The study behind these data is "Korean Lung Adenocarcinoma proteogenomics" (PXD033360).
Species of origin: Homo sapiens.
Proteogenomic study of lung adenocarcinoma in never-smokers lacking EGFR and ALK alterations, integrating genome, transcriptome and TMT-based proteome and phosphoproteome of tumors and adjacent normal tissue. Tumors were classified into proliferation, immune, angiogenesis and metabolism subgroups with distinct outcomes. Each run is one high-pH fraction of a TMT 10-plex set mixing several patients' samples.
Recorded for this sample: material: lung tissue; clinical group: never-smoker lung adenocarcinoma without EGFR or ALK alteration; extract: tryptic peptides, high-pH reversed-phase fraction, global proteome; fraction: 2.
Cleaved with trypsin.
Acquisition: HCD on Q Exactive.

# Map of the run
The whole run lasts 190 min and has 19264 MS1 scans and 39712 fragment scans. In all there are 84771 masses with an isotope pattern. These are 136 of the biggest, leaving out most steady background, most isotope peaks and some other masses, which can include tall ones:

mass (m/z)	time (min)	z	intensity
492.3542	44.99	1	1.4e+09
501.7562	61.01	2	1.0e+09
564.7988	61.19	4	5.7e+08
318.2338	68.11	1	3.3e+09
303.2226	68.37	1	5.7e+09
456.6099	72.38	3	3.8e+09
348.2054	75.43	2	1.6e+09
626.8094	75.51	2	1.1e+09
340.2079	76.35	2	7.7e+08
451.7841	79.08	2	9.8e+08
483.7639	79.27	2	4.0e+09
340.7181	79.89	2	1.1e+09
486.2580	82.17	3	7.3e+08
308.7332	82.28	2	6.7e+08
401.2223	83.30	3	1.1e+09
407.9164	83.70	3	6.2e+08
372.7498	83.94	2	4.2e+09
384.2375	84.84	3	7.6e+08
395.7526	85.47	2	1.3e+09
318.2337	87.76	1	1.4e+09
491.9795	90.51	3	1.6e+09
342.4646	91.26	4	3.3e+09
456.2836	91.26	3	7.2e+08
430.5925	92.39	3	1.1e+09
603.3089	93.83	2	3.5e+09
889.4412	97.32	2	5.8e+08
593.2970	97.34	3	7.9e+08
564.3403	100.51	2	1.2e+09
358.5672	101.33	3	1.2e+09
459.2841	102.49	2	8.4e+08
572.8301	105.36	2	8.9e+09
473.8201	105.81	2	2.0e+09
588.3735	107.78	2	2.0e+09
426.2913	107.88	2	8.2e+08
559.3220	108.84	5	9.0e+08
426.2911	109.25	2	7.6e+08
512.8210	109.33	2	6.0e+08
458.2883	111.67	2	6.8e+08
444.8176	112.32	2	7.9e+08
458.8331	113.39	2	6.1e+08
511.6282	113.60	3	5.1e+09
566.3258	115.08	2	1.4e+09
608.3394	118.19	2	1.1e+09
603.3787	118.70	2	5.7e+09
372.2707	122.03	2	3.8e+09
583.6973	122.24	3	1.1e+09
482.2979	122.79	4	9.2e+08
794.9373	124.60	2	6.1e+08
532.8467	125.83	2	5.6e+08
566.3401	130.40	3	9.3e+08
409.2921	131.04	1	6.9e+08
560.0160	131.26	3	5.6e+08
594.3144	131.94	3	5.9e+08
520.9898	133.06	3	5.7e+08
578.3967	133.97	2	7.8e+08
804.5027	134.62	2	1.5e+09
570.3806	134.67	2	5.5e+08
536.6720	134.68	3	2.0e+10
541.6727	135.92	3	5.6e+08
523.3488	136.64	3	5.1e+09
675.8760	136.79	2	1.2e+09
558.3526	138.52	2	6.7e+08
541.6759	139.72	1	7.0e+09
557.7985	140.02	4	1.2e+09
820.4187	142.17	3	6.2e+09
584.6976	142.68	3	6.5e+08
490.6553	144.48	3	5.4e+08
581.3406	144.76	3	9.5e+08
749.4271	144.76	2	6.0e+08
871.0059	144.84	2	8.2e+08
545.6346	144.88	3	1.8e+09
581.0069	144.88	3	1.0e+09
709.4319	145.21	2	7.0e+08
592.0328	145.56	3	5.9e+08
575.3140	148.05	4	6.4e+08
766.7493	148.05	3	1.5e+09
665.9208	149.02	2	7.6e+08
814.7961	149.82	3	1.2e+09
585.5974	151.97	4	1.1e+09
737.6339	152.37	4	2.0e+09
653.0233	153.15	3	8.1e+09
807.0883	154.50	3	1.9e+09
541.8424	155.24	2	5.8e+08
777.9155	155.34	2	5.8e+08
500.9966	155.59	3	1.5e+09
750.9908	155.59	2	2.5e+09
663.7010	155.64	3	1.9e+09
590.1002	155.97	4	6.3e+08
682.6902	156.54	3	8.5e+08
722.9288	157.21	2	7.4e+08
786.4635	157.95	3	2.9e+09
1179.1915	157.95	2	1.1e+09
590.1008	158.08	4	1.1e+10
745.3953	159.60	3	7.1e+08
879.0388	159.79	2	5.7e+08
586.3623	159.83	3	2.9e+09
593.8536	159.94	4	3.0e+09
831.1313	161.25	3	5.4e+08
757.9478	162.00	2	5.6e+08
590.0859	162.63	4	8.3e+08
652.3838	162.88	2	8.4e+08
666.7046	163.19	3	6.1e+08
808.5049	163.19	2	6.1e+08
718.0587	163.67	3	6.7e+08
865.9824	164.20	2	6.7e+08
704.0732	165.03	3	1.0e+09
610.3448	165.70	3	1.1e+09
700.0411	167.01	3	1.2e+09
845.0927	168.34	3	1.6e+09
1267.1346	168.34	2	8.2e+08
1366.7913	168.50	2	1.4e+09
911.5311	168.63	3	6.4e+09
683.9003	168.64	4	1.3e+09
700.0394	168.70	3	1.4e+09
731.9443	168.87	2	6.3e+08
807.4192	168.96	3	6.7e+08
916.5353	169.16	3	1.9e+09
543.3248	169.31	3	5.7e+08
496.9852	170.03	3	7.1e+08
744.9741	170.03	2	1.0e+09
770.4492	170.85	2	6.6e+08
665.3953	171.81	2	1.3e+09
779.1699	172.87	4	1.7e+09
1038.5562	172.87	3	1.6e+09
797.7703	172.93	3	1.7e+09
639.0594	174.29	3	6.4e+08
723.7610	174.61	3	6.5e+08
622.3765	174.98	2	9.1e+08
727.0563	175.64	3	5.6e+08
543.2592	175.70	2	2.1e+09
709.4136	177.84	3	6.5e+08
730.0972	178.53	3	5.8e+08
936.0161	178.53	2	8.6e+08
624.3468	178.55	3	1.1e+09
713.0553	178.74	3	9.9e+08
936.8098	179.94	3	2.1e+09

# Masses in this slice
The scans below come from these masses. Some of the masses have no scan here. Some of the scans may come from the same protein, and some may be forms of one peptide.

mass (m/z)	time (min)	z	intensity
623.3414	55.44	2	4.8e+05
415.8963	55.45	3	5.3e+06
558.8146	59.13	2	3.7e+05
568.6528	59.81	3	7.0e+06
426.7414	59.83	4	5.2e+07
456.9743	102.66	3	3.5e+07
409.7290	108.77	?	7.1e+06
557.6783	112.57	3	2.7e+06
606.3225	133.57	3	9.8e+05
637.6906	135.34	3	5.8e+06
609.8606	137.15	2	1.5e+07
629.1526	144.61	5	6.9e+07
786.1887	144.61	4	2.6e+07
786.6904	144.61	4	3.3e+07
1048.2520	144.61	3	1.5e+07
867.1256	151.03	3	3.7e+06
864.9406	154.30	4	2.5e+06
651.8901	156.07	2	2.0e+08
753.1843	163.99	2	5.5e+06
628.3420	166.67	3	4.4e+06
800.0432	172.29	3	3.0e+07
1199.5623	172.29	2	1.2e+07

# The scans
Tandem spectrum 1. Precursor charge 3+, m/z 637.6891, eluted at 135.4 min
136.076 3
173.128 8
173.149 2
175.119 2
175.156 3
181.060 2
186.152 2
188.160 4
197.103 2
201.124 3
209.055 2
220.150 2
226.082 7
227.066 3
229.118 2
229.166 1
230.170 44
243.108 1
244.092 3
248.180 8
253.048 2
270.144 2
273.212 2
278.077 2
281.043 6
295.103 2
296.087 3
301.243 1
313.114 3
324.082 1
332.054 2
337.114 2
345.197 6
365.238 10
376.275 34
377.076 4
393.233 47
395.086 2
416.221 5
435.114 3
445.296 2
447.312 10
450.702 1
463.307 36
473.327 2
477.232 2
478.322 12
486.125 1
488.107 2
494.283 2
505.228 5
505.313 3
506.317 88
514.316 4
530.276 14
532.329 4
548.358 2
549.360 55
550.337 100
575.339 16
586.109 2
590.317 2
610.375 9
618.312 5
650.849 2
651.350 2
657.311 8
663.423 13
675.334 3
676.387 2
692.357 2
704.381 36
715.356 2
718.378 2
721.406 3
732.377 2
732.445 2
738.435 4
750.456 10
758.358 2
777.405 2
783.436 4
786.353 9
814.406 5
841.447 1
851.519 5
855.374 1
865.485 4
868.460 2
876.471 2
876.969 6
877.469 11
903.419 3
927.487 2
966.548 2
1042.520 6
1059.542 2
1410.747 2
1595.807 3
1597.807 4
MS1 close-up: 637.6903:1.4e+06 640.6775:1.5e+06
Annotated peaks: 376.28 [y1 +K[TMT6plex]] | 447.31 [y2 +A] | 610.38 [y3 +Y] | 738.44 [y4 +Q] | 851.52 [y5 +L] | 966.55 [y6 +D] | 783.44 [y11^2] | 345.20 [b1 +[TMT6plex]-D] | 505.23 [b2 +C[Carbamidomethyl]] | 618.31 [b3 +L] | 675.33 [b4 +G] | 416.22 [b5^2 +R] | 1059.54 [b7 +LD] | 530.28 [b7^2] | 650.85 [b9^2 +LQ] | 732.38 [b10^2 +Y] | 721.41 [y4-NH3] | 814.41 [b5-NH3] | 927.49 [b6-NH3] | 1042.52 [b7-NH3] | 477.23 [a2] | 590.32 [a3] | 136.08 [Imm-Y] | 230.17 [whole tag] | 651.35 [b9^2 isotope]
Possible sequences:
#1 [TMT6plex]-DC[Carbamidomethyl]LGRLDLQYAK[TMT6plex] as its M+1 isotope, confident
Protein: Plectin (PLEC, Q15149)

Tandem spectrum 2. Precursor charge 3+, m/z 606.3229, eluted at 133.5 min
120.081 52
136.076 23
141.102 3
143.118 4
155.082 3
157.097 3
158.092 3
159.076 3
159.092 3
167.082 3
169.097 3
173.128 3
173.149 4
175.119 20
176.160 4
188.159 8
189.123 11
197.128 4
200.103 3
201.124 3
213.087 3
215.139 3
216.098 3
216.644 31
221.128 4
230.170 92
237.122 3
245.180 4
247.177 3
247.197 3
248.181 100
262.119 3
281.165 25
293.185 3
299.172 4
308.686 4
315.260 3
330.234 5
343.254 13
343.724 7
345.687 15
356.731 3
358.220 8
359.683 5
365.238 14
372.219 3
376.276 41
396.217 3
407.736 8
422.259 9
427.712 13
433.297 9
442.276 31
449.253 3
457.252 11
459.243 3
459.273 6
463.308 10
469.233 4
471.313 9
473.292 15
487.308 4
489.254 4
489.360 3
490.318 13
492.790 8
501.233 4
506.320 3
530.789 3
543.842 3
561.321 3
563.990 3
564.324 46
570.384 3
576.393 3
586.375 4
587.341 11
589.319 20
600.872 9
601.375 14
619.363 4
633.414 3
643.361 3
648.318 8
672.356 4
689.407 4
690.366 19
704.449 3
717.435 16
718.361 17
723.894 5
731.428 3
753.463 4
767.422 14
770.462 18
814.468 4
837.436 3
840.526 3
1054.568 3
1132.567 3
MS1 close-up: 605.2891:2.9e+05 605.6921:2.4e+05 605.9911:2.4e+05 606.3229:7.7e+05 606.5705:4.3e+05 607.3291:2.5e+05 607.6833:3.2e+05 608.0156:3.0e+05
Annotated peaks: no ion series assigned
Possible sequences: unknown

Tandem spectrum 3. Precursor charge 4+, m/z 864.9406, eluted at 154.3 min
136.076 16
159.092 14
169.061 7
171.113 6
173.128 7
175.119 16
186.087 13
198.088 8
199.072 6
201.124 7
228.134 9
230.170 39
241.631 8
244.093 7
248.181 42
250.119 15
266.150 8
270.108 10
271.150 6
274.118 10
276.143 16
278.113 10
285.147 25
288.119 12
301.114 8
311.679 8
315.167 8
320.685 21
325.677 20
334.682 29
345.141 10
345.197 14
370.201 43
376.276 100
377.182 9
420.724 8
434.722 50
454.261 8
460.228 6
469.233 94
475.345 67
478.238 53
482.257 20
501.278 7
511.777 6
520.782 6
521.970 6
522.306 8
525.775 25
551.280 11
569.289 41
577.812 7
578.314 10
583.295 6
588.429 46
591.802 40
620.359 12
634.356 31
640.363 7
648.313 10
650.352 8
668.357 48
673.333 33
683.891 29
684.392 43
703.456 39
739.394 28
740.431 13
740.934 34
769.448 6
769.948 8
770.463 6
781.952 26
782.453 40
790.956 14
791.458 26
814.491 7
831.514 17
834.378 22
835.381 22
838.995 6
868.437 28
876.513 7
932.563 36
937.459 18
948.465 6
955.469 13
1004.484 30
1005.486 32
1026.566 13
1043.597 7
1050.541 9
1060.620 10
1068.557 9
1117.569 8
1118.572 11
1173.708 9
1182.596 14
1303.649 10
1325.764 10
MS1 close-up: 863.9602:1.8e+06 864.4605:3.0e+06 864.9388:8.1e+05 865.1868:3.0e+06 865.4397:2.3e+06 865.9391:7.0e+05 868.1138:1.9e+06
Annotated peaks: 376.28 [y1 +K[TMT6plex]] | 475.35 [y2 +V] | 588.43 [y3 +L] | 703.46 [y4 +D] | 831.51 [y5 +Q] | 932.56 [y6 +T] | 1060.62 [y7 +Q] | 1173.71 [y8 +L] | 345.20 [b1 +[TMT6plex]-D] | 482.26 [b2 +H] | 241.63 [b2^2] | 569.29 [b3 +S] | 285.15 [b3^2] | 668.36 [b4 +V] | 334.68 [b4^2] | 739.39 [b5 +A] | 370.20 [b5^2] | 868.44 [b6 +E] | 434.72 [b6^2] | 955.47 [b7 +S] | 478.24 [b7^2] | 1068.56 [b8 +L] | 1182.60 [b9 +N] | 591.80 [b9^2] | 673.33 [b10^2 +Y] | 814.49 [y5-NH3] | 1043.60 [y7-NH3] | 522.31 [y7-NH3^2] | 551.28 [b3-H2O] | 276.14 [b3-H2O^2] | 650.35 [b4-H2O] | 325.68 [b4-H2O^2] | 937.46 [b7-H2O] | 469.23 [b7-H2O^2] | 1050.54 [b8-H2O] | 525.78 [b8-H2O^2] | 454.26 [a2] | 640.36 [a4] | 171.11 [internal VA] | 173.13 [internal SL-CO] | 201.12 [internal SL] | 228.13 [internal LN] | 244.09 [internal QD] | 250.12 [internal NY-CO] | 270.11 [internal AES-H2O] | 274.12 [internal SW] | 278.11 [internal NY] | 288.12 [internal AES] | 315.17 [internal SLN] | 345.14 [internal TQD] | 377.18 [internal NYV] | 136.08 [Imm-Y] | 159.09 [Imm-W] | 230.17 [whole tag]
Possible sequences:
#1 [TMT6plex]-DHSVAESLNYVASWNM[Oxidation]SM[Oxidation]LQTQDLVK[TMT6plex], fairly confident
Protein: Delta(3,5)-Delta(2,4)-dienoyl-CoA isomerase, mitochondrial (ECH1, Q13011)

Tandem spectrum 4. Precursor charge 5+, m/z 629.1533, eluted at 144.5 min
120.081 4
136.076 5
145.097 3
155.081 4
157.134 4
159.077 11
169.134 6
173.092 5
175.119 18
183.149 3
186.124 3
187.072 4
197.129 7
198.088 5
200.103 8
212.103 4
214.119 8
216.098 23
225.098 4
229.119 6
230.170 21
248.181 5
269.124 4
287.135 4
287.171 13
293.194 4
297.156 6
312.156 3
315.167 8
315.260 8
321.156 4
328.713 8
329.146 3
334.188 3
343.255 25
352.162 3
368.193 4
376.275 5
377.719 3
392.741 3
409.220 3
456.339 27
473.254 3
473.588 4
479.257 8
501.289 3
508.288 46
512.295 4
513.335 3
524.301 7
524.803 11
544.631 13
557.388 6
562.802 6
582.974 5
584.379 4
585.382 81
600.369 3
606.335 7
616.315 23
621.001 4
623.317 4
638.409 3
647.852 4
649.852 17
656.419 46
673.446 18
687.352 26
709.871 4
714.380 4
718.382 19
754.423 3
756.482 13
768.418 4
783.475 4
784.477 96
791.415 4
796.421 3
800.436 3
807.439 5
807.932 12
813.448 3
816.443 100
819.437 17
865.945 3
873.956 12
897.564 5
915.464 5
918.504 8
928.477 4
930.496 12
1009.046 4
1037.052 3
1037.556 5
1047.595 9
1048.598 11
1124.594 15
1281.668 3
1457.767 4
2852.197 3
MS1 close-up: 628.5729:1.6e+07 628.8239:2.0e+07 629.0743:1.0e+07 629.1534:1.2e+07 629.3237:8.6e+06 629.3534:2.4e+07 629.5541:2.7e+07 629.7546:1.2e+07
Annotated peaks: 175.12 [y1 +R] | 409.22 [y3 +AY] | 508.29 [y4 +V] | 623.32 [y5 +D] | 819.44 [y7 +PV] | 918.50 [y8 +V] | 606.34 [y10^2 +HR] | 649.85 [y11^2 +S] | 718.38 [y12^2 +H] | 479.26 [y12^3] | 816.44 [y14^2 +PV] | 544.63 [y14^3] | 873.96 [y15^2 +D] | 582.97 [y15^3] | 930.50 [y16^2 +I] | 1037.05 [y19^2 +GGV] | 343.26 [b1 +[TMT6plex]-L] | 456.34 [b2 +L] | 585.38 [b3 +E] | 656.42 [b4 +A] | 784.48 [b5 +Q] | 897.56 [b6 +I] | 321.16 [y2-NH3] | 1281.67 [y11-NH3] | 709.87 [y12-NH3^2] | 807.44 [y14-H2O^2] | 807.93 [y14-NH3^2] | 638.41 [b4-H2O] | 315.26 [a1] | 557.39 [a3] | 756.48 [a5] | 145.10 [internal AT-CO] | 155.08 [internal AT-H2O] | 159.08 [internal TG] | 169.13 [internal PV-CO] | 173.09 [internal AT] | 197.13 [internal PV] | 198.09 [internal TGG-H2O] | 200.10 [internal AQ] | 214.12 [internal GGV] | 216.10 [internal TGG] | 225.10 [internal HS] | 229.12 [internal ID] | 287.14 [internal ATGG] | 312.16 [internal DPV] | 315.17 [internal TGGV] | 329.15 [internal EAQ] | 334.19 [internal PVH] | 714.38 [internal PVHSHR] | 136.08 [Imm-Y] | 230.17 [whole tag] | 1037.56 [y19^2 isotope]
Possible sequences:
#1 [TMT6plex]-LLEAQIATGGVIDPVHSHRVPVDVAYR, confident
Protein: Plectin (PLEC, Q15149) (or a close relative)

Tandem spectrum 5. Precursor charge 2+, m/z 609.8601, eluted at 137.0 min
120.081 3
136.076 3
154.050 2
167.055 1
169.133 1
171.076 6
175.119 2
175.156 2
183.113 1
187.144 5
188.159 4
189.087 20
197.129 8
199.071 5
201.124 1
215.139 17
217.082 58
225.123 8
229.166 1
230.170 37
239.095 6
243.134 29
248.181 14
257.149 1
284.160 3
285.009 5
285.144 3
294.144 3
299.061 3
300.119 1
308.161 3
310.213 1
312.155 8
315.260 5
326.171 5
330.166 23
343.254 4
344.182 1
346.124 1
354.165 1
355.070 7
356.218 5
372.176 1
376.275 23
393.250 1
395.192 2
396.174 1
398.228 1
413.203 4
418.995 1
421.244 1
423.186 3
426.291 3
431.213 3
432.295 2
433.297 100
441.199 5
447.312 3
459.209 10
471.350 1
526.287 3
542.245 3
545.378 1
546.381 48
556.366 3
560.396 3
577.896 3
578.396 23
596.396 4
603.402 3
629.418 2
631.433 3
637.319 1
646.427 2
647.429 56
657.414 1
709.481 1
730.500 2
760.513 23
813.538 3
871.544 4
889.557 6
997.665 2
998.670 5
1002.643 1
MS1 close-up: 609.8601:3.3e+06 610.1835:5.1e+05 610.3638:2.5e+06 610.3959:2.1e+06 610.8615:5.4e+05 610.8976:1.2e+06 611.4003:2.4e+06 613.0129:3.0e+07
Annotated peaks: 376.28 [y1 +K[TMT6plex]] | 433.30 [y2 +G] | 546.38 [y3 +L] | 647.43 [y4 +T] | 760.51 [y5 +L] | 889.56 [y6 +E] | 1002.64 [y7 +L] | 217.08 [b2 +SE] | 330.17 [b3 +L] | 459.21 [b4 +E] | 629.42 [y4-H2O] | 871.54 [y6-H2O] | 199.07 [b2-H2O] | 312.16 [b3-H2O] | 441.20 [b4-H2O] | 189.09 [a2] | 431.21 [a4] | 187.14 [internal LT-CO] | 197.13 [internal LT-H2O] | 215.14 [internal LT] | 225.12 [internal EL-H2O] | 243.13 [internal EL] | 326.17 [internal ELT-H2O] | 344.18 [internal ELT] | 354.17 [internal ELE-H2O] | 356.22 [internal LEL] | 372.18 [internal ELE] | 230.17 [whole tag]
Possible sequences:
#1 SELELTLGK[TMT6plex], confident
Protein: Plectin (PLEC, Q15149)

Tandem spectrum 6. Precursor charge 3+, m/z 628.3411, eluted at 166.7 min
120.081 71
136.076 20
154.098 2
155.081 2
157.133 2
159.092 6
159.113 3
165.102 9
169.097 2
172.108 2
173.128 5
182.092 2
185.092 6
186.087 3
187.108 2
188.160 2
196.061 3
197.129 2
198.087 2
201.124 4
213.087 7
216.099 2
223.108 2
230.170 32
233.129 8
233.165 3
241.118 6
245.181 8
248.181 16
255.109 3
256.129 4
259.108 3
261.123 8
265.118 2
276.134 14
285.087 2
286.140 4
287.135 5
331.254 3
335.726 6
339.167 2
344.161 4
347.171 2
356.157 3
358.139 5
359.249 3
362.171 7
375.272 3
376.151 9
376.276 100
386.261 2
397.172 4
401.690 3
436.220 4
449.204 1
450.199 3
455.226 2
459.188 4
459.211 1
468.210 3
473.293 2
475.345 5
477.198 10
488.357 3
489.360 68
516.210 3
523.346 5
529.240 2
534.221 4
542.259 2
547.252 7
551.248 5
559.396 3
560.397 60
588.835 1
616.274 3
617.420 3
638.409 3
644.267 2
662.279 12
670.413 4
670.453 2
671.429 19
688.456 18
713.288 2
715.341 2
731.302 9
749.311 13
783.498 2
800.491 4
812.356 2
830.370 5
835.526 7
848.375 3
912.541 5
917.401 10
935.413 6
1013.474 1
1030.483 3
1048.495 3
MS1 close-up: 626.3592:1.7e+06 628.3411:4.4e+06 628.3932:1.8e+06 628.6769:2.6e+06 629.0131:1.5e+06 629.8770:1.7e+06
Annotated peaks: 376.28 [y1 +K[TMT6plex]] | 489.36 [y2 +L] | 245.18 [y2^2] | 560.40 [y3 +A] | 688.46 [y4 +Q] | 835.53 [y5 +F] | 213.09 [b2 +DP] | 376.15 [b3 +Y] | 477.20 [b4 +T] | 534.22 [b5 +G] | 662.28 [b6 +Q] | 749.31 [b7 +S] | 848.38 [b8 +V] | 935.41 [b9 +S] | 1048.50 [b10 +L] | 359.25 [y1-NH3] | 671.43 [y4-NH3] | 358.14 [b3-H2O] | 459.19 [b4-H2O] | 516.21 [b5-H2O] | 644.27 [b6-H2O] | 731.30 [b7-H2O] | 830.37 [b8-H2O] | 917.40 [b9-H2O] | 1030.48 [b10-H2O] | 185.09 [a2] | 449.20 [a4] | 159.11 [internal SV-CO] | 169.10 [internal SV-H2O] | 173.13 [internal SL-CO] | 186.09 [internal GQ] | 187.11 [internal SV] | 198.09 [internal QS-H2O] | 201.12 [internal SL] | 216.10 [internal QS] | 233.13 [internal PY-CO] | 261.12 [internal PY] | 265.12 [internal YT] | 276.13 [internal FQ] | 287.14 [internal TGQ] | 344.16 [internal PYT-H2O] | 347.17 [internal FQA] | 362.17 [internal PYT] | 450.20 [internal YTGQ] | 547.25 [internal PYTGQ] | 120.08 [Imm-F] | 136.08 [Imm-Y] | 230.17 [whole tag]
Possible sequences:
#1 DPYTGQSVSLFQALK[TMT6plex], confident
Protein: Plectin (PLEC, Q15149)

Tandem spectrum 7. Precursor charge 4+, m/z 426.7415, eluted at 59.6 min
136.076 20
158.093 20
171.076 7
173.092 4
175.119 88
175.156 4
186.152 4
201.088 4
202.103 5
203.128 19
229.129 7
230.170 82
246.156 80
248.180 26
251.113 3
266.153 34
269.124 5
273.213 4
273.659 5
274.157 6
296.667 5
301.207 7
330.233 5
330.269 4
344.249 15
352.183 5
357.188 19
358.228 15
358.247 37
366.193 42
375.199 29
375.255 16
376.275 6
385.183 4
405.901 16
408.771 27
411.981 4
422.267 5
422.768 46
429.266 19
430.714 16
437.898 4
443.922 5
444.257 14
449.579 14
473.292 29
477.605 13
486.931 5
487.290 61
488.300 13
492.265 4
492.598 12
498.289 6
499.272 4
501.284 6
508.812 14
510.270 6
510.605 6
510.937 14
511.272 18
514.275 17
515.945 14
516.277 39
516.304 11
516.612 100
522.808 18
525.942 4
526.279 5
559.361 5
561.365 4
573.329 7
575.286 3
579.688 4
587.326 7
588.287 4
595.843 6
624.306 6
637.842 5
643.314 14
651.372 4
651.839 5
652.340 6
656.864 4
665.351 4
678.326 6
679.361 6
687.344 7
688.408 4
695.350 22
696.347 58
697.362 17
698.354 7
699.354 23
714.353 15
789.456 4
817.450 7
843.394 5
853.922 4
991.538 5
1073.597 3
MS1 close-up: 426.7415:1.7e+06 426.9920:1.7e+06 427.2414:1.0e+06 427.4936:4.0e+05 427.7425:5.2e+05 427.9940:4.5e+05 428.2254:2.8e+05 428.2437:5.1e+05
Annotated peaks: 175.12 [y1 +R] | 246.16 [y2 +A] | 375.20 [y3 +E] | 266.15 [y4^2 +R] | 366.19 [y6^2 +AE] | 430.71 [y7^2 +E] | 449.58 [y9^3 +K[TMT6plex]E] | 358.23 [b1 +[TMT6plex]-Q] | 358.25 [b2^2 +K[TMT6plex]] | 422.77 [b3^2 +E] | 487.29 [b4^2 +E] | 522.81 [b5^2 +A] | 587.33 [b6^2 +E] | 443.92 [b7^3 +R] | 486.93 [b8^3 +E] | 158.09 [y1-NH3] | 229.13 [y2-NH3] | 357.19 [y3-H2O] | 514.28 [y4-NH3] | 643.31 [y5-NH3] | 714.35 [y6-NH3] | 843.39 [y7-NH3] | 665.35 [y9-NH3^2] | 656.86 [b7-NH3^2] | 330.23 [a1] | 173.09 [internal EA-CO] | 201.09 [internal EA] | 230.17 [whole tag]
Possible sequences:
#1 [TMT6plex]-QK[TMT6plex]EEAEREAR, confident
Protein: Plectin (PLEC, Q15149)

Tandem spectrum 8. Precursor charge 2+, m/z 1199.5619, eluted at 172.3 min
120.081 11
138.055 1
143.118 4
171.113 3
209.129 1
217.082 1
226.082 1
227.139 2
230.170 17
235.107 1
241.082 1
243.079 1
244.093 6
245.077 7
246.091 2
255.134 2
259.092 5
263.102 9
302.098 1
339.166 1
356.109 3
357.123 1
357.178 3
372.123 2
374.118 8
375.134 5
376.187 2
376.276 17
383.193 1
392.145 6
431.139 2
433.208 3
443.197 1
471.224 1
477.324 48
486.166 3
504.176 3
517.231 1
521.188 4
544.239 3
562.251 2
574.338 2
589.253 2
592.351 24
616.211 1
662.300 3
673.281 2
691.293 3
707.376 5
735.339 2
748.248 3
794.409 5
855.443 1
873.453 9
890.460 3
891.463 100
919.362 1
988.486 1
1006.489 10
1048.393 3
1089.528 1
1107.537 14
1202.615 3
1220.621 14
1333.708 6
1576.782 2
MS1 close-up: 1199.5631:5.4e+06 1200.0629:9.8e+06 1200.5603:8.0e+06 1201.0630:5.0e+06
Annotated peaks: 376.28 [y1 +K[TMT6plex]] | 477.32 [y2 +T] | 592.35 [y3 +D] | 707.38 [y4 +D] | 794.41 [y5 +S] | 891.46 [y6 +P] | 1006.49 [y7 +D] | 1107.54 [y8 +T] | 1220.62 [y9 +L] | 1333.71 [y10 +I] | 1576.78 [y12 +NE] | 171.11 [b2 +GL] | 433.21 [b4 +FD] | 562.25 [b5 +E] | 691.29 [b6 +E] | 574.34 [y3-H2O] | 873.45 [y6-H2O] | 988.49 [y7-H2O] | 1089.53 [y8-H2O] | 1202.62 [y9-H2O] | 544.24 [b5-H2O] | 673.28 [b6-H2O] | 1048.39 [b9-NH3] | 143.12 [a2] | 217.08 [internal TD] | 226.08 [internal NE-H2O] | 235.11 [internal FD-CO] | 241.08 [internal EE-H2O] | 244.09 [internal NE] | 245.08 [internal DE] | 246.09 [internal MN] | 259.09 [internal EE] | 263.10 [internal FD] | 339.17 [internal NEI-H2O] | 356.11 [internal DEE-H2O] | 357.12 [internal EMN-H2O] | 357.18 [internal NEI] | 374.12 [internal DEE] | 375.13 [internal EMN] | 376.19 [internal LFD] | 392.15 [internal FDE] | 504.18 [internal EEMN] | 521.19 [internal FDEE] | 120.08 [Imm-F] | 230.17 [whole tag]
Possible sequences:
#1 GLFDEEMNEILTDPSDDTK[TMT6plex], confident
Protein: Plectin (PLEC, Q15149)

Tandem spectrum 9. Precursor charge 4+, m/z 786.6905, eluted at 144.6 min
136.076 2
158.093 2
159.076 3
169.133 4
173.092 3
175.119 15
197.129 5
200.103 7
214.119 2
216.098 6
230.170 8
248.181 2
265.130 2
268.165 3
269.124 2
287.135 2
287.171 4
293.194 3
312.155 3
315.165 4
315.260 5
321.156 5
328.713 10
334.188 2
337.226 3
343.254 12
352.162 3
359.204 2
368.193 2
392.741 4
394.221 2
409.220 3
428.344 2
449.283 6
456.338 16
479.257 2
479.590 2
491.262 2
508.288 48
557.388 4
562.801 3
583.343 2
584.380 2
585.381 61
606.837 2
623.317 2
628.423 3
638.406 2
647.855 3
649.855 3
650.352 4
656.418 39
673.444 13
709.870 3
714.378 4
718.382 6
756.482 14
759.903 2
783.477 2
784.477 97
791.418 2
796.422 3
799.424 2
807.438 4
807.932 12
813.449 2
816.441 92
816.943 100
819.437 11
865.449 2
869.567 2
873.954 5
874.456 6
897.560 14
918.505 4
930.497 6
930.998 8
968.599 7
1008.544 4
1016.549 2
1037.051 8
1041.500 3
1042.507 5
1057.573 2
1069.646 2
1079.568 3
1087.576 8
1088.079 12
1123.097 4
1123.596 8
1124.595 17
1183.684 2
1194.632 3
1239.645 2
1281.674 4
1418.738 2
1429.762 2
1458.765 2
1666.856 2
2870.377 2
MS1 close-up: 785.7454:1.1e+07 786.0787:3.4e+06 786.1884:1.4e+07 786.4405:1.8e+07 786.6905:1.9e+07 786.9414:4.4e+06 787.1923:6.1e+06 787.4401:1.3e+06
Annotated peaks: 175.12 [y1 +R] | 409.22 [y3 +AY] | 508.29 [y4 +V] | 623.32 [y5 +D] | 819.44 [y7 +PV] | 918.51 [y8 +V] | 649.86 [y11^2 +SHR] | 718.38 [y12^2 +H] | 479.26 [y12^3] | 816.44 [y14^2 +PV] | 873.95 [y15^2 +D] | 930.50 [y16^2 +I] | 1008.54 [y18^2 +GV] | 1037.05 [y19^2 +G] | 1087.58 [y20^2 +T] | 1123.10 [y21^2 +A] | 343.25 [b1 +[TMT6plex]-L] | 456.34 [b2 +L] | 585.38 [b3 +E] | 656.42 [b4 +A] | 784.48 [b5 +Q] | 897.56 [b6 +I] | 968.60 [b7 +A] | 1069.65 [b8 +T] | 1183.68 [b10 +GG] | 158.09 [y1-NH3] | 321.16 [y2-NH3] | 491.26 [y4-NH3] | 1057.57 [y9-NH3] | 1194.63 [y10-NH3] | 1281.67 [y11-NH3] | 1418.74 [y12-NH3] | 709.87 [y12-NH3^2] | 807.44 [y14-H2O^2] | 807.93 [y14-NH3^2] | 865.45 [y15-NH3^2] | 638.41 [b4-H2O] | 315.26 [a1] | 428.34 [a2] | 557.39 [a3] | 628.42 [a4] | 756.48 [a5] | 869.57 [a6] | 159.08 [internal TG] | 169.13 [internal PV-CO] | 173.09 [internal AT] | 197.13 [internal PV] | 200.10 [internal AQ] | 214.12 [internal GGV] | 216.10 [internal TGG] | 287.14 [internal ATGG] | 312.16 [internal DPV] | 315.17 [internal TGGV] | 334.19 [internal PVH] | 714.38 [internal PVHSHR] | 136.08 [Imm-Y] | 230.17 [whole tag] | 479.59 [y12^3 isotope] | 650.35 [y11^2 isotope] | 816.94 [y14^2 isotope] | 874.46 [y15^2 isotope] | 931.00 [y16^2 isotope] | 1088.08 [y20^2 isotope] | 1123.60 [y21^2 isotope]
Possible sequences:
#1 [TMT6plex]-LLEAQIATGGVIDPVHSHRVPVDVAYR as its M+2 isotope, confident
Protein: Plectin (PLEC, Q15149) (or a close relative)

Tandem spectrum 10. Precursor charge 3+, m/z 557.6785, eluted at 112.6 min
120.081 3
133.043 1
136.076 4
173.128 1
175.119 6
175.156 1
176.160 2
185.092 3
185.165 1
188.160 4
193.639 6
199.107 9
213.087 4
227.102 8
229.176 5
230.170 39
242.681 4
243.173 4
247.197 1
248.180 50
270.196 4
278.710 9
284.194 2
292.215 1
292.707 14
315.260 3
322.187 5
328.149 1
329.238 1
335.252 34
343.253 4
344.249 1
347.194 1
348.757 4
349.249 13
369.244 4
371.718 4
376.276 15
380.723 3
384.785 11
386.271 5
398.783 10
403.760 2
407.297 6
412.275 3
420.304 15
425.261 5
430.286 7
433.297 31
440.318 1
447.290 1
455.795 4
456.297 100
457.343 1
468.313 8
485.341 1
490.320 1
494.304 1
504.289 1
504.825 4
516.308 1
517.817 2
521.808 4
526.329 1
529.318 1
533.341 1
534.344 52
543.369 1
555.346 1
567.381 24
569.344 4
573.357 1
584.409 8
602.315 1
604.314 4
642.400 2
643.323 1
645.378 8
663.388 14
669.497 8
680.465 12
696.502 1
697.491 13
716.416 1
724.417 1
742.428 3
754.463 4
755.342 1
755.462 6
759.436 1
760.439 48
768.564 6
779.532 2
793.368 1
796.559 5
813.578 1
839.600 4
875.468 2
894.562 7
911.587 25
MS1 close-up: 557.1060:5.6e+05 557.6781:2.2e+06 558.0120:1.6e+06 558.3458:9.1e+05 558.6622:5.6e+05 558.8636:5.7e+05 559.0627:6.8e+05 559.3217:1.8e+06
Annotated peaks: 376.28 [y1 +K[TMT6plex]] | 433.30 [y2 +G] | 534.34 [y3 +T] | 663.39 [y4 +E] | 760.44 [y5 +P] | 380.72 [y5^2] | 875.47 [y6 +D] | 386.27 [b1 +[TMT6plex]-R] | 193.64 [b1^2] | 485.34 [b2 +V] | 243.17 [b2^2] | 584.41 [b3 +V] | 292.71 [b3^2] | 697.49 [b4 +I] | 349.25 [b4^2] | 796.56 [b5 +V] | 398.78 [b5^2] | 911.59 [b6 +D] | 456.30 [b6^2] | 504.83 [b7^2 +P] | 569.34 [b8^2 +E] | 645.38 [y4-H2O] | 742.43 [y5-H2O] | 371.72 [y5-H2O^2] | 468.31 [b2-NH3] | 567.38 [b3-NH3] | 284.19 [b3-NH3^2] | 680.47 [b4-NH3] | 779.53 [b5-NH3] | 894.56 [b6-NH3] | 447.29 [b6-H2O^2] | 457.34 [a2] | 669.50 [a4] | 768.56 [a5] | 185.09 [internal DP-CO] | 199.11 [internal PE-CO] | 213.09 [internal DP] | 227.10 [internal PE] | 328.15 [internal PET] | 230.17 [whole tag]
Possible sequences:
#1 [TMT6plex]-RVVIVDPETGK[TMT6plex], confident
Protein: Plectin (PLEC, Q15149)

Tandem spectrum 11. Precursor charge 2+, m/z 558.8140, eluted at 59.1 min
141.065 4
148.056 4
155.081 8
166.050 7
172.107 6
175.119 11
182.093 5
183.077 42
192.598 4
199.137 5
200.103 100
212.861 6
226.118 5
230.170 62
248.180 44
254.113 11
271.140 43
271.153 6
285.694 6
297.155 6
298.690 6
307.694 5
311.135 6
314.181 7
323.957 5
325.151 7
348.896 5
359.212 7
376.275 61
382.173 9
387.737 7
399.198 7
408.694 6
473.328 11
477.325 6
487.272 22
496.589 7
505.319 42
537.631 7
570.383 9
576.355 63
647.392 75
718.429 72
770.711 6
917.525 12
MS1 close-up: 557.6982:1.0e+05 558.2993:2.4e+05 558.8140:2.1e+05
Annotated peaks: 376.28 [y1 +K[TMT6plex]] | 505.32 [y2 +E] | 576.36 [y3 +A] | 647.39 [y4 +A] | 718.43 [y5 +A] | 917.53 [y7 +AQ] | 200.10 [b2 +AQ] | 271.14 [b3 +A] | 399.20 [b4 +Q] | 182.09 [b2-H2O] | 183.08 [b2-NH3] | 254.11 [b3-NH3] | 382.17 [b4-NH3] | 172.11 [a2] | 230.17 [whole tag]
Possible sequences:
#1 AQAQAAAEK[TMT6plex], confident
Protein: Plectin (PLEC, Q15149)

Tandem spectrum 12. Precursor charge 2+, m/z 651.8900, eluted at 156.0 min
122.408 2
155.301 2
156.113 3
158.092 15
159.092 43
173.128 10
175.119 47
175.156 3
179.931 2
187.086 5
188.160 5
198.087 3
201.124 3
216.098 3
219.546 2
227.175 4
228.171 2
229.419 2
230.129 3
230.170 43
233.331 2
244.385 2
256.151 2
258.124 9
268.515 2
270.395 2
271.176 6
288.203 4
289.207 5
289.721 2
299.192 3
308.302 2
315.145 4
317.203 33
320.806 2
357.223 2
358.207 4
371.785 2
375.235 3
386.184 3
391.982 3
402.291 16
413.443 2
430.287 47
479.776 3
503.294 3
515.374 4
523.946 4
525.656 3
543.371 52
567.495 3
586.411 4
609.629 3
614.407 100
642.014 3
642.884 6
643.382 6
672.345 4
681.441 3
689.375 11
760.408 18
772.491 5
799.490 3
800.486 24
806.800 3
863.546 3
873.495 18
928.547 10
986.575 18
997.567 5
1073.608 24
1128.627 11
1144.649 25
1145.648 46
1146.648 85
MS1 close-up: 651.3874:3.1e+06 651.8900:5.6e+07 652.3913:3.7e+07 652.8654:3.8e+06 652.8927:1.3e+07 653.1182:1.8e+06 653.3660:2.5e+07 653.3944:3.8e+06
Annotated peaks: 175.12 [y1 +R] | 288.20 [y2 +L] | 375.24 [y3 +S] | 503.29 [y4 +Q] | 689.38 [y5 +W] | 760.41 [y6 +A] | 873.50 [y7 +L] | 986.58 [y8 +L] | 317.20 [b1 +[TMT6plex]-S] | 430.29 [b2 +L] | 543.37 [b3 +L] | 614.41 [b4 +A] | 800.49 [b5 +W] | 928.55 [b6 +Q] | 158.09 [y1-NH3] | 271.18 [y2-NH3] | 357.22 [y3-H2O] | 358.21 [y3-NH3] | 672.35 [y5-NH3] | 997.57 [b7-H2O] | 289.21 [a1] | 402.29 [a2] | 515.37 [a3] | 586.41 [a4] | 772.49 [a5] | 642.88 [precursor-H2O^2] | 643.38 [precursor-NH3^2] | 173.13 [internal SL-CO] | 198.09 [internal QS-H2O] | 201.12 [internal SL] | 216.10 [internal QS] | 227.18 [internal LL] | 230.13 [internal AW-CO] | 258.12 [internal AW] | 315.15 [internal WQ] | 386.18 [internal AWQ] | 159.09 [Imm-W] | 230.17 [whole tag]
Possible sequences:
#1 [TMT6plex]-SLLAWQSLR, confident
Protein: Plectin (PLEC, Q15149)

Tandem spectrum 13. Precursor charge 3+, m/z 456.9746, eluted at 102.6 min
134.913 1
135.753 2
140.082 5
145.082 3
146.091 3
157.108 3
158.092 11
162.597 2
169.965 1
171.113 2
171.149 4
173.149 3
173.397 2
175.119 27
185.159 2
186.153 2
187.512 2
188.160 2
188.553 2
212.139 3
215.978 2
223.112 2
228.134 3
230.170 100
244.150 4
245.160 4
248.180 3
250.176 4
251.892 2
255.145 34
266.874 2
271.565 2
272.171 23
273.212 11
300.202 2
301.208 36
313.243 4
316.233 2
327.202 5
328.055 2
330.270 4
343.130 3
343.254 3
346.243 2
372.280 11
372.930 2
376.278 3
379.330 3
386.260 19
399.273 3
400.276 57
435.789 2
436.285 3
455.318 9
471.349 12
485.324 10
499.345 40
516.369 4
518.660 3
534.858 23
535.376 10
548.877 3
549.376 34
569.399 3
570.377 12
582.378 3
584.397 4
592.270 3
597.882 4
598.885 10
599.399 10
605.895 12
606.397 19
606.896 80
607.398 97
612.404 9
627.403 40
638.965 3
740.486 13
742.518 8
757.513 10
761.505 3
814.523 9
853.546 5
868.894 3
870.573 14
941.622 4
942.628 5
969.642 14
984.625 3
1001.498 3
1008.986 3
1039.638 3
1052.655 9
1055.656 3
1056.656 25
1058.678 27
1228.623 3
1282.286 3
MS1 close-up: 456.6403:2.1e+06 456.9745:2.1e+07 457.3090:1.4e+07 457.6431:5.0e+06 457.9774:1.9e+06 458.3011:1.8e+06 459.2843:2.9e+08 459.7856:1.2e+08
Annotated peaks: 175.12 [y1 +R] | 272.17 [y2 +P] | 742.52 [y4 +LK[TMT6plex]] | 870.57 [y5 +Q] | 435.79 [y5^2] | 969.64 [y6 +V] | 485.32 [y6^2] | 534.86 [y7^2 +V] | 301.21 [b1 +[TMT6plex]-A] | 400.28 [b2 +V] | 499.35 [b3 +V] | 627.40 [b4 +Q] | 740.49 [b5 +L] | 549.38 [b6^2 +K[TMT6plex]] | 157.11 [y1-H2O] | 158.09 [y1-NH3] | 255.15 [y2-NH3] | 612.40 [y3-NH3] | 853.55 [y5-NH3] | 273.21 [a1] | 372.28 [a2] | 471.35 [a3] | 228.13 [internal VQ] | 327.20 [internal VVQ] | 455.32 [internal K[TMT6plex]P] | 230.17 [whole tag]
Possible sequences:
#1 [TMT6plex]-AVVQLK[TMT6plex]PR, confident
Protein: Plectin (PLEC, Q15149)

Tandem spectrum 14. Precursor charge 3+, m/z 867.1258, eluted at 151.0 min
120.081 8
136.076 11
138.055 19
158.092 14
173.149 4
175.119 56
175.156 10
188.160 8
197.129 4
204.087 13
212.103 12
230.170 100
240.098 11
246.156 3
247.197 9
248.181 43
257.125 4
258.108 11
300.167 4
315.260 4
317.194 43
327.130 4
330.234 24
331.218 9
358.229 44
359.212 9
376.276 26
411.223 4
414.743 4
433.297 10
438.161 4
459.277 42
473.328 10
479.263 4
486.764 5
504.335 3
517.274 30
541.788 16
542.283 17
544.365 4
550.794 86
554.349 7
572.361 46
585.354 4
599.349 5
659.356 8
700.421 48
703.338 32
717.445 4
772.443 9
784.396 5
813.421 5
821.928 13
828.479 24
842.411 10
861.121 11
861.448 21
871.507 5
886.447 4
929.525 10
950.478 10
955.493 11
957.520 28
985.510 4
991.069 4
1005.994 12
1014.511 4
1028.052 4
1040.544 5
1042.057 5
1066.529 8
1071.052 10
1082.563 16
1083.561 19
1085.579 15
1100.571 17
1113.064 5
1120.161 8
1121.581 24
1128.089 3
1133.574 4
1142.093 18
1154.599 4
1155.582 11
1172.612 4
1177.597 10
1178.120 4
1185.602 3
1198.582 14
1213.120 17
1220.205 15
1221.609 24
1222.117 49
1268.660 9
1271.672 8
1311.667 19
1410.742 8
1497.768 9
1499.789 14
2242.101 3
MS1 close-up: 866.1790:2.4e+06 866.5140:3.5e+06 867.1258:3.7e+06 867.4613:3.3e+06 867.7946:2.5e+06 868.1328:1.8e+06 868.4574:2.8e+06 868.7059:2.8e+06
Annotated peaks: 175.12 [y1 +R] | 246.16 [y2 +A] | 317.19 [y3 +A] | 517.27 [y5 +AE] | 703.34 [y7 +GE] | 486.76 [y9^2 +LR] | 1100.57 [y10 +Q] | 550.79 [y10^2] | 821.93 [y15^2] | 886.45 [y16^2 +E] | 950.48 [y17^2 +Q] | 1014.51 [y18^2 +Q] | 1071.05 [y19^2 +L] | 1121.58 [y20^2 +T] | 358.23 [b1 +[TMT6plex]-Q] | 459.28 [b2 +T] | 572.36 [b3 +L] | 700.42 [b4 +Q] | 828.48 [b5 +Q] | 957.52 [b6 +E] | 1085.58 [b7 +Q] | 1172.61 [b8 +S] | 1271.67 [b9 +V] | 1499.79 [b11 +LD] | 1042.06 [b16^2] | 1142.09 [b18^2 +AE] | 1213.12 [b20^2 +AA] | 158.09 [y1-NH3] | 300.17 [y3-NH3] | 842.41 [y8-NH3] | 955.49 [y9-NH3] | 1082.56 [y10-H2O] | 1083.56 [y10-NH3] | 541.79 [y10-H2O^2] | 542.28 [y10-NH3^2] | 1198.58 [y11-NH3] | 1311.67 [y12-NH3] | 1410.74 [y13-NH3] | 1497.77 [y14-NH3] | 813.42 [y15-NH3^2] | 1005.99 [y18-NH3^2] | 1113.06 [y20-NH3^2] | 554.35 [b3-H2O] | 1154.60 [b8-H2O] | 1155.58 [b8-NH3] | 1133.57 [b18-NH3^2] | 330.23 [a1] | 544.37 [a3] | 929.53 [a6] | 861.12 [precursor-H2O^3] | 861.45 [precursor-NH3^3] | 240.10 [internal QE-H2O] | 257.13 [internal QQ] | 258.11 [internal QE] | 230.17 [whole tag]
Possible sequences:
#1 [TMT6plex]-QTLQQEQSVLDQLRGEAEAAR, confident
Protein: Plectin (PLEC, Q15149)

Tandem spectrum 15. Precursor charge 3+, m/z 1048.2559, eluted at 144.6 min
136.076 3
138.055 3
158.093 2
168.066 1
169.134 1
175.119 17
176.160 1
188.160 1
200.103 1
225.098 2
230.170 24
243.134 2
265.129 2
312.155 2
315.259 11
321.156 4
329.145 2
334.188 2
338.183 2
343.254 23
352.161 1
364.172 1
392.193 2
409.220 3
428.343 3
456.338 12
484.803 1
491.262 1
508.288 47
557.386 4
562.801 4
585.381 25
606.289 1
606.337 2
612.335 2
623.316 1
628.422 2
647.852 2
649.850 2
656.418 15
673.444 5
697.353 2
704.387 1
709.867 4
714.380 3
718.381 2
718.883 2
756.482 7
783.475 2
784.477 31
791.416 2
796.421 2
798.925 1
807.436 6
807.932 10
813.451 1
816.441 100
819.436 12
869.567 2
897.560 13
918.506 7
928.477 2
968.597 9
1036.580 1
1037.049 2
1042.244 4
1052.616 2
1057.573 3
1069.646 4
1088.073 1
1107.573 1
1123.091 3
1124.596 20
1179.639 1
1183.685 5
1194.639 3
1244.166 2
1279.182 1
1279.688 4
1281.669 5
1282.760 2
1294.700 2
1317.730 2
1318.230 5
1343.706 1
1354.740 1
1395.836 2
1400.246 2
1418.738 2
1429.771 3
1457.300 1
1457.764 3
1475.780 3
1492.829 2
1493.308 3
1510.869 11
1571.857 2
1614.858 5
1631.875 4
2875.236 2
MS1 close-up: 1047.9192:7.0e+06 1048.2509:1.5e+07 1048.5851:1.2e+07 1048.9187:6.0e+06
Annotated peaks: 175.12 [y1 +R] | 338.18 [y2 +Y] | 409.22 [y3 +A] | 508.29 [y4 +V] | 623.32 [y5 +D] | 819.44 [y7 +PV] | 918.51 [y8 +V] | 606.34 [y10^2 +HR] | 649.85 [y11^2 +S] | 718.38 [y12^2 +H] | 1631.88 [y14 +PV] | 816.44 [y14^2] | 1037.05 [y19^2] | 1123.09 [y21^2 +AT] | 1179.64 [y22^2 +I] | 1279.18 [y24^2 +AQ] | 1343.71 [y25^2 +E] | 1400.25 [y26^2 +L] | 343.25 [b1 +[TMT6plex]-L] | 456.34 [b2 +L] | 585.38 [b3 +E] | 656.42 [b4 +A] | 784.48 [b5 +Q] | 897.56 [b6 +I] | 968.60 [b7 +A] | 1069.65 [b8 +T] | 1183.69 [b10 +GG] | 1282.76 [b11 +V] | 1395.84 [b12 +I] | 1510.87 [b13 +D] | 1317.73 [b23^2] | 158.09 [y1-NH3] | 321.16 [y2-NH3] | 392.19 [y3-NH3] | 491.26 [y4-NH3] | 606.29 [y5-NH3] | 1057.57 [y9-NH3] | 1194.64 [y10-NH3] | 1281.67 [y11-NH3] | 1418.74 [y12-NH3] | 709.87 [y12-NH3^2] | 1614.86 [y14-NH3] | 807.44 [y14-H2O^2] | 807.93 [y14-NH3^2] | 1052.62 [b8-NH3] | 315.26 [a1] | 428.34 [a2] | 557.39 [a3] | 628.42 [a4] | 756.48 [a5] | 869.57 [a6] | 1042.24 [precursor-NH3^3] | 200.10 [internal AQ] | 225.10 [internal HS] | 243.13 [internal LE] | 312.16 [internal DPV] | 329.15 [internal EAQ] | 334.19 [internal PVH] | 714.38 [internal PVHSHR] | 136.08 [Imm-Y] | 230.17 [whole tag] | 718.88 [y12^2 isotope] | 1279.69 [y24^2 isotope] | 1318.23 [b23^2 isotope]
Possible sequences:
#1 [TMT6plex]-LLEAQIATGGVIDPVHSHRVPVDVAYR as its M+1 isotope, confident
Protein: Plectin (PLEC, Q15149) (or a close relative)

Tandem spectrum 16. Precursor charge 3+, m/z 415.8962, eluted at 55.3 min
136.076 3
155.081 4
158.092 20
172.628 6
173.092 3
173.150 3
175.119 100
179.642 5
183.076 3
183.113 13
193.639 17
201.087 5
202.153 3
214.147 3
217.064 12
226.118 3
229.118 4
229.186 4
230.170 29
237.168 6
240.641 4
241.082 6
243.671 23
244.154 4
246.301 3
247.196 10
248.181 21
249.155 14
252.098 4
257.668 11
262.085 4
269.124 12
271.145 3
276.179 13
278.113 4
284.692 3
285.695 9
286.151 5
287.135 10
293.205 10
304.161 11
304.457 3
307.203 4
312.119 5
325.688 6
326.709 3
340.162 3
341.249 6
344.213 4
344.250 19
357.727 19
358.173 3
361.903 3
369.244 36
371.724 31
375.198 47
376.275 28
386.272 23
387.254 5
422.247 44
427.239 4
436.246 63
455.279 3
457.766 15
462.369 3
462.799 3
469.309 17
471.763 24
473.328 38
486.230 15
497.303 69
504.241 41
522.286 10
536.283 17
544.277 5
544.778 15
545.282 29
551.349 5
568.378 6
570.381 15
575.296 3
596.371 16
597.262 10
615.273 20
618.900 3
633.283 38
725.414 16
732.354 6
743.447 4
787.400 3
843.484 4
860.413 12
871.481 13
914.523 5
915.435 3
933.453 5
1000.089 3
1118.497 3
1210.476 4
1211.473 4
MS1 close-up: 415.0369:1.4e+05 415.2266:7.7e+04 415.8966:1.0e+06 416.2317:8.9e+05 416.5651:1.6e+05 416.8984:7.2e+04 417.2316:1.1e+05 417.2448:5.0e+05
Annotated peaks: 175.12 [y1 +R] | 304.16 [y2 +E] | 375.20 [y3 +A] | 504.24 [y4 +E] | 633.28 [y5 +E] | 732.35 [y6 +V] | 860.41 [y7 +Q] | 386.27 [b1 +[TMT6plex]-R] | 193.64 [b1^2] | 257.67 [b2^2 +Q] | 307.20 [b3^2 +V] | 371.72 [b4^2 +E] | 871.48 [b5 +E] | 436.25 [b5^2] | 471.76 [b6^2 +A] | 536.28 [b7^2 +E] | 158.09 [y1-NH3] | 286.15 [y2-H2O] | 287.14 [y2-NH3] | 358.17 [y3-NH3] | 486.23 [y4-H2O] | 615.27 [y5-H2O] | 497.30 [b2-NH3] | 249.16 [b2-NH3^2] | 596.37 [b3-NH3] | 725.41 [b4-NH3] | 427.24 [b5-H2O^2] | 843.48 [a5] | 173.09 [internal EA-CO] | 183.08 [internal EA-H2O] | 201.09 [internal EA] | 229.12 [internal VE] | 230.17 [whole tag]
Possible sequences:
#1 [TMT6plex]-RQVEEAER, confident
Protein: Plectin (PLEC, Q15149)

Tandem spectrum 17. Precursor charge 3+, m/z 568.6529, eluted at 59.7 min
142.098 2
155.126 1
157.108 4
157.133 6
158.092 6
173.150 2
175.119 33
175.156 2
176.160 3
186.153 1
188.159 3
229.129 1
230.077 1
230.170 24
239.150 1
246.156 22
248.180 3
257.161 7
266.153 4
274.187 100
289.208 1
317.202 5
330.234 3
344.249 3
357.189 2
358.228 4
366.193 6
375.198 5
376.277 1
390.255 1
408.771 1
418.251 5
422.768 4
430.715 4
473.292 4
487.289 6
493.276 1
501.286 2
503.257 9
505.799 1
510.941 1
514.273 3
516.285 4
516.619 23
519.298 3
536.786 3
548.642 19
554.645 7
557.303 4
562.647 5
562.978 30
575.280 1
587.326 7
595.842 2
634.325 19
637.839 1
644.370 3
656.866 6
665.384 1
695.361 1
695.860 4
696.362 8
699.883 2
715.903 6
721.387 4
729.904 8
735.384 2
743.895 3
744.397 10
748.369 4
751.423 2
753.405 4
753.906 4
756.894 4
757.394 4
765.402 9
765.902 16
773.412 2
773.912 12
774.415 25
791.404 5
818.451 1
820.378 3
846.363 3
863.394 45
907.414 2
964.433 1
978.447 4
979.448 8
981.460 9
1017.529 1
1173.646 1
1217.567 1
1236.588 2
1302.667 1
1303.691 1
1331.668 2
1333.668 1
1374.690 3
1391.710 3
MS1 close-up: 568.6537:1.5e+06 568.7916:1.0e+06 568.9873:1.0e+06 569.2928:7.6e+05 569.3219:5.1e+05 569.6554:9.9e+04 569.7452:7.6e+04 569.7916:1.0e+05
Same neutral mass as scan 7, at another charge and at about the same time. Recurring here: scan 7's b4^2, b6^2, y1, y2, y3, y4^2, y6^2 and y7^2.
Annotated peaks: 175.12 [y1 +R] | 246.16 [y2 +A] | 375.20 [y3 +E] | 266.15 [y4^2 +R] | 366.19 [y6^2 +AE] | 430.72 [y7^2 +E] | 358.23 [b1 +[TMT6plex]-Q] | 422.77 [b3^2 +K[TMT6plex]E] | 487.29 [b4^2 +E] | 1173.65 [b6 +AE] | 587.33 [b6^2] | 665.38 [b7^2 +R] | 729.90 [b8^2 +E] | 157.11 [y1-H2O] | 158.09 [y1-NH3] | 229.13 [y2-NH3] | 357.19 [y3-H2O] | 514.27 [y4-NH3] | 656.87 [b7-NH3^2] | 721.39 [b8-NH3^2] | 330.23 [a1] | 562.65 [precursor-H2O^3] | 562.98 [precursor-NH3^3] | 230.17 [whole tag]
Possible sequences:
#1 [TMT6plex]-QK[TMT6plex]EEAEREAR, confident
Protein: Plectin (PLEC, Q15149)

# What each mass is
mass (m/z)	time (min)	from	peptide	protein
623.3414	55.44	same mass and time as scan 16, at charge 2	[TMT6plex]-RQVEEAER	PLEC
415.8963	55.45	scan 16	[TMT6plex]-RQVEEAER	PLEC
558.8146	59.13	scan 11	AQAQAAAEK[TMT6plex]	PLEC
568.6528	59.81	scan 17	[TMT6plex]-QK[TMT6plex]EEAEREAR	PLEC
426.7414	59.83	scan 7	[TMT6plex]-QK[TMT6plex]EEAEREAR	PLEC
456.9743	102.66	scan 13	[TMT6plex]-AVVQLK[TMT6plex]PR	PLEC
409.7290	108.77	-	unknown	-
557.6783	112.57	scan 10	[TMT6plex]-RVVIVDPETGK[TMT6plex]	PLEC
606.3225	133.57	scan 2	unknown	-
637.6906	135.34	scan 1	[TMT6plex]-DC[Carbamidomethyl]LGRLDLQYAK[TMT6plex] as its M+1 isotope	PLEC
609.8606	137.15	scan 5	SELELTLGK[TMT6plex]	PLEC
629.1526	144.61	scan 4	[TMT6plex]-LLEAQIATGGVIDPVHSHRVPVDVAYR	PLEC (or a close relative)
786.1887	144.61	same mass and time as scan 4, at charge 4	[TMT6plex]-LLEAQIATGGVIDPVHSHRVPVDVAYR	PLEC (or a close relative)
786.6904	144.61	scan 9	[TMT6plex]-LLEAQIATGGVIDPVHSHRVPVDVAYR as its M+2 isotope	PLEC (or a close relative)
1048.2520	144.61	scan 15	[TMT6plex]-LLEAQIATGGVIDPVHSHRVPVDVAYR as its M+1 isotope	PLEC (or a close relative)
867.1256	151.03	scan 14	[TMT6plex]-QTLQQEQSVLDQLRGEAEAAR	PLEC
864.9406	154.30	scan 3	[TMT6plex]-DHSVAESLNYVASWNM[Oxidation]SM[Oxidation]LQTQDLVK[TMT6plex]	ECH1
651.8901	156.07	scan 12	[TMT6plex]-SLLAWQSLR	PLEC
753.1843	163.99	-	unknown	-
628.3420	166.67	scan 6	DPYTGQSVSLFQALK[TMT6plex]	PLEC
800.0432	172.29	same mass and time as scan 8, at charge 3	GLFDEEMNEILTDPSDDTK[TMT6plex]	PLEC
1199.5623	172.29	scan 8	GLFDEEMNEILTDPSDDTK[TMT6plex]	PLEC

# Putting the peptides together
- Scans 1, 4, 5, 6, 7, 8, 9, 10, 11, 12, 13, 14, 15, 16 and 17: 12 peptides of Plectin (PLEC, Q15149). These scans cover residues 729-740, 927-934, 1029-1037, 1202-1210, 1802-1811, 2204-2224, 2246-2253, 2266-2274, 2942-2968, 3244-3258, 4207-4225 and 4277-4287 of its 4684 residues. 1 of the peptides could also come from a close relative.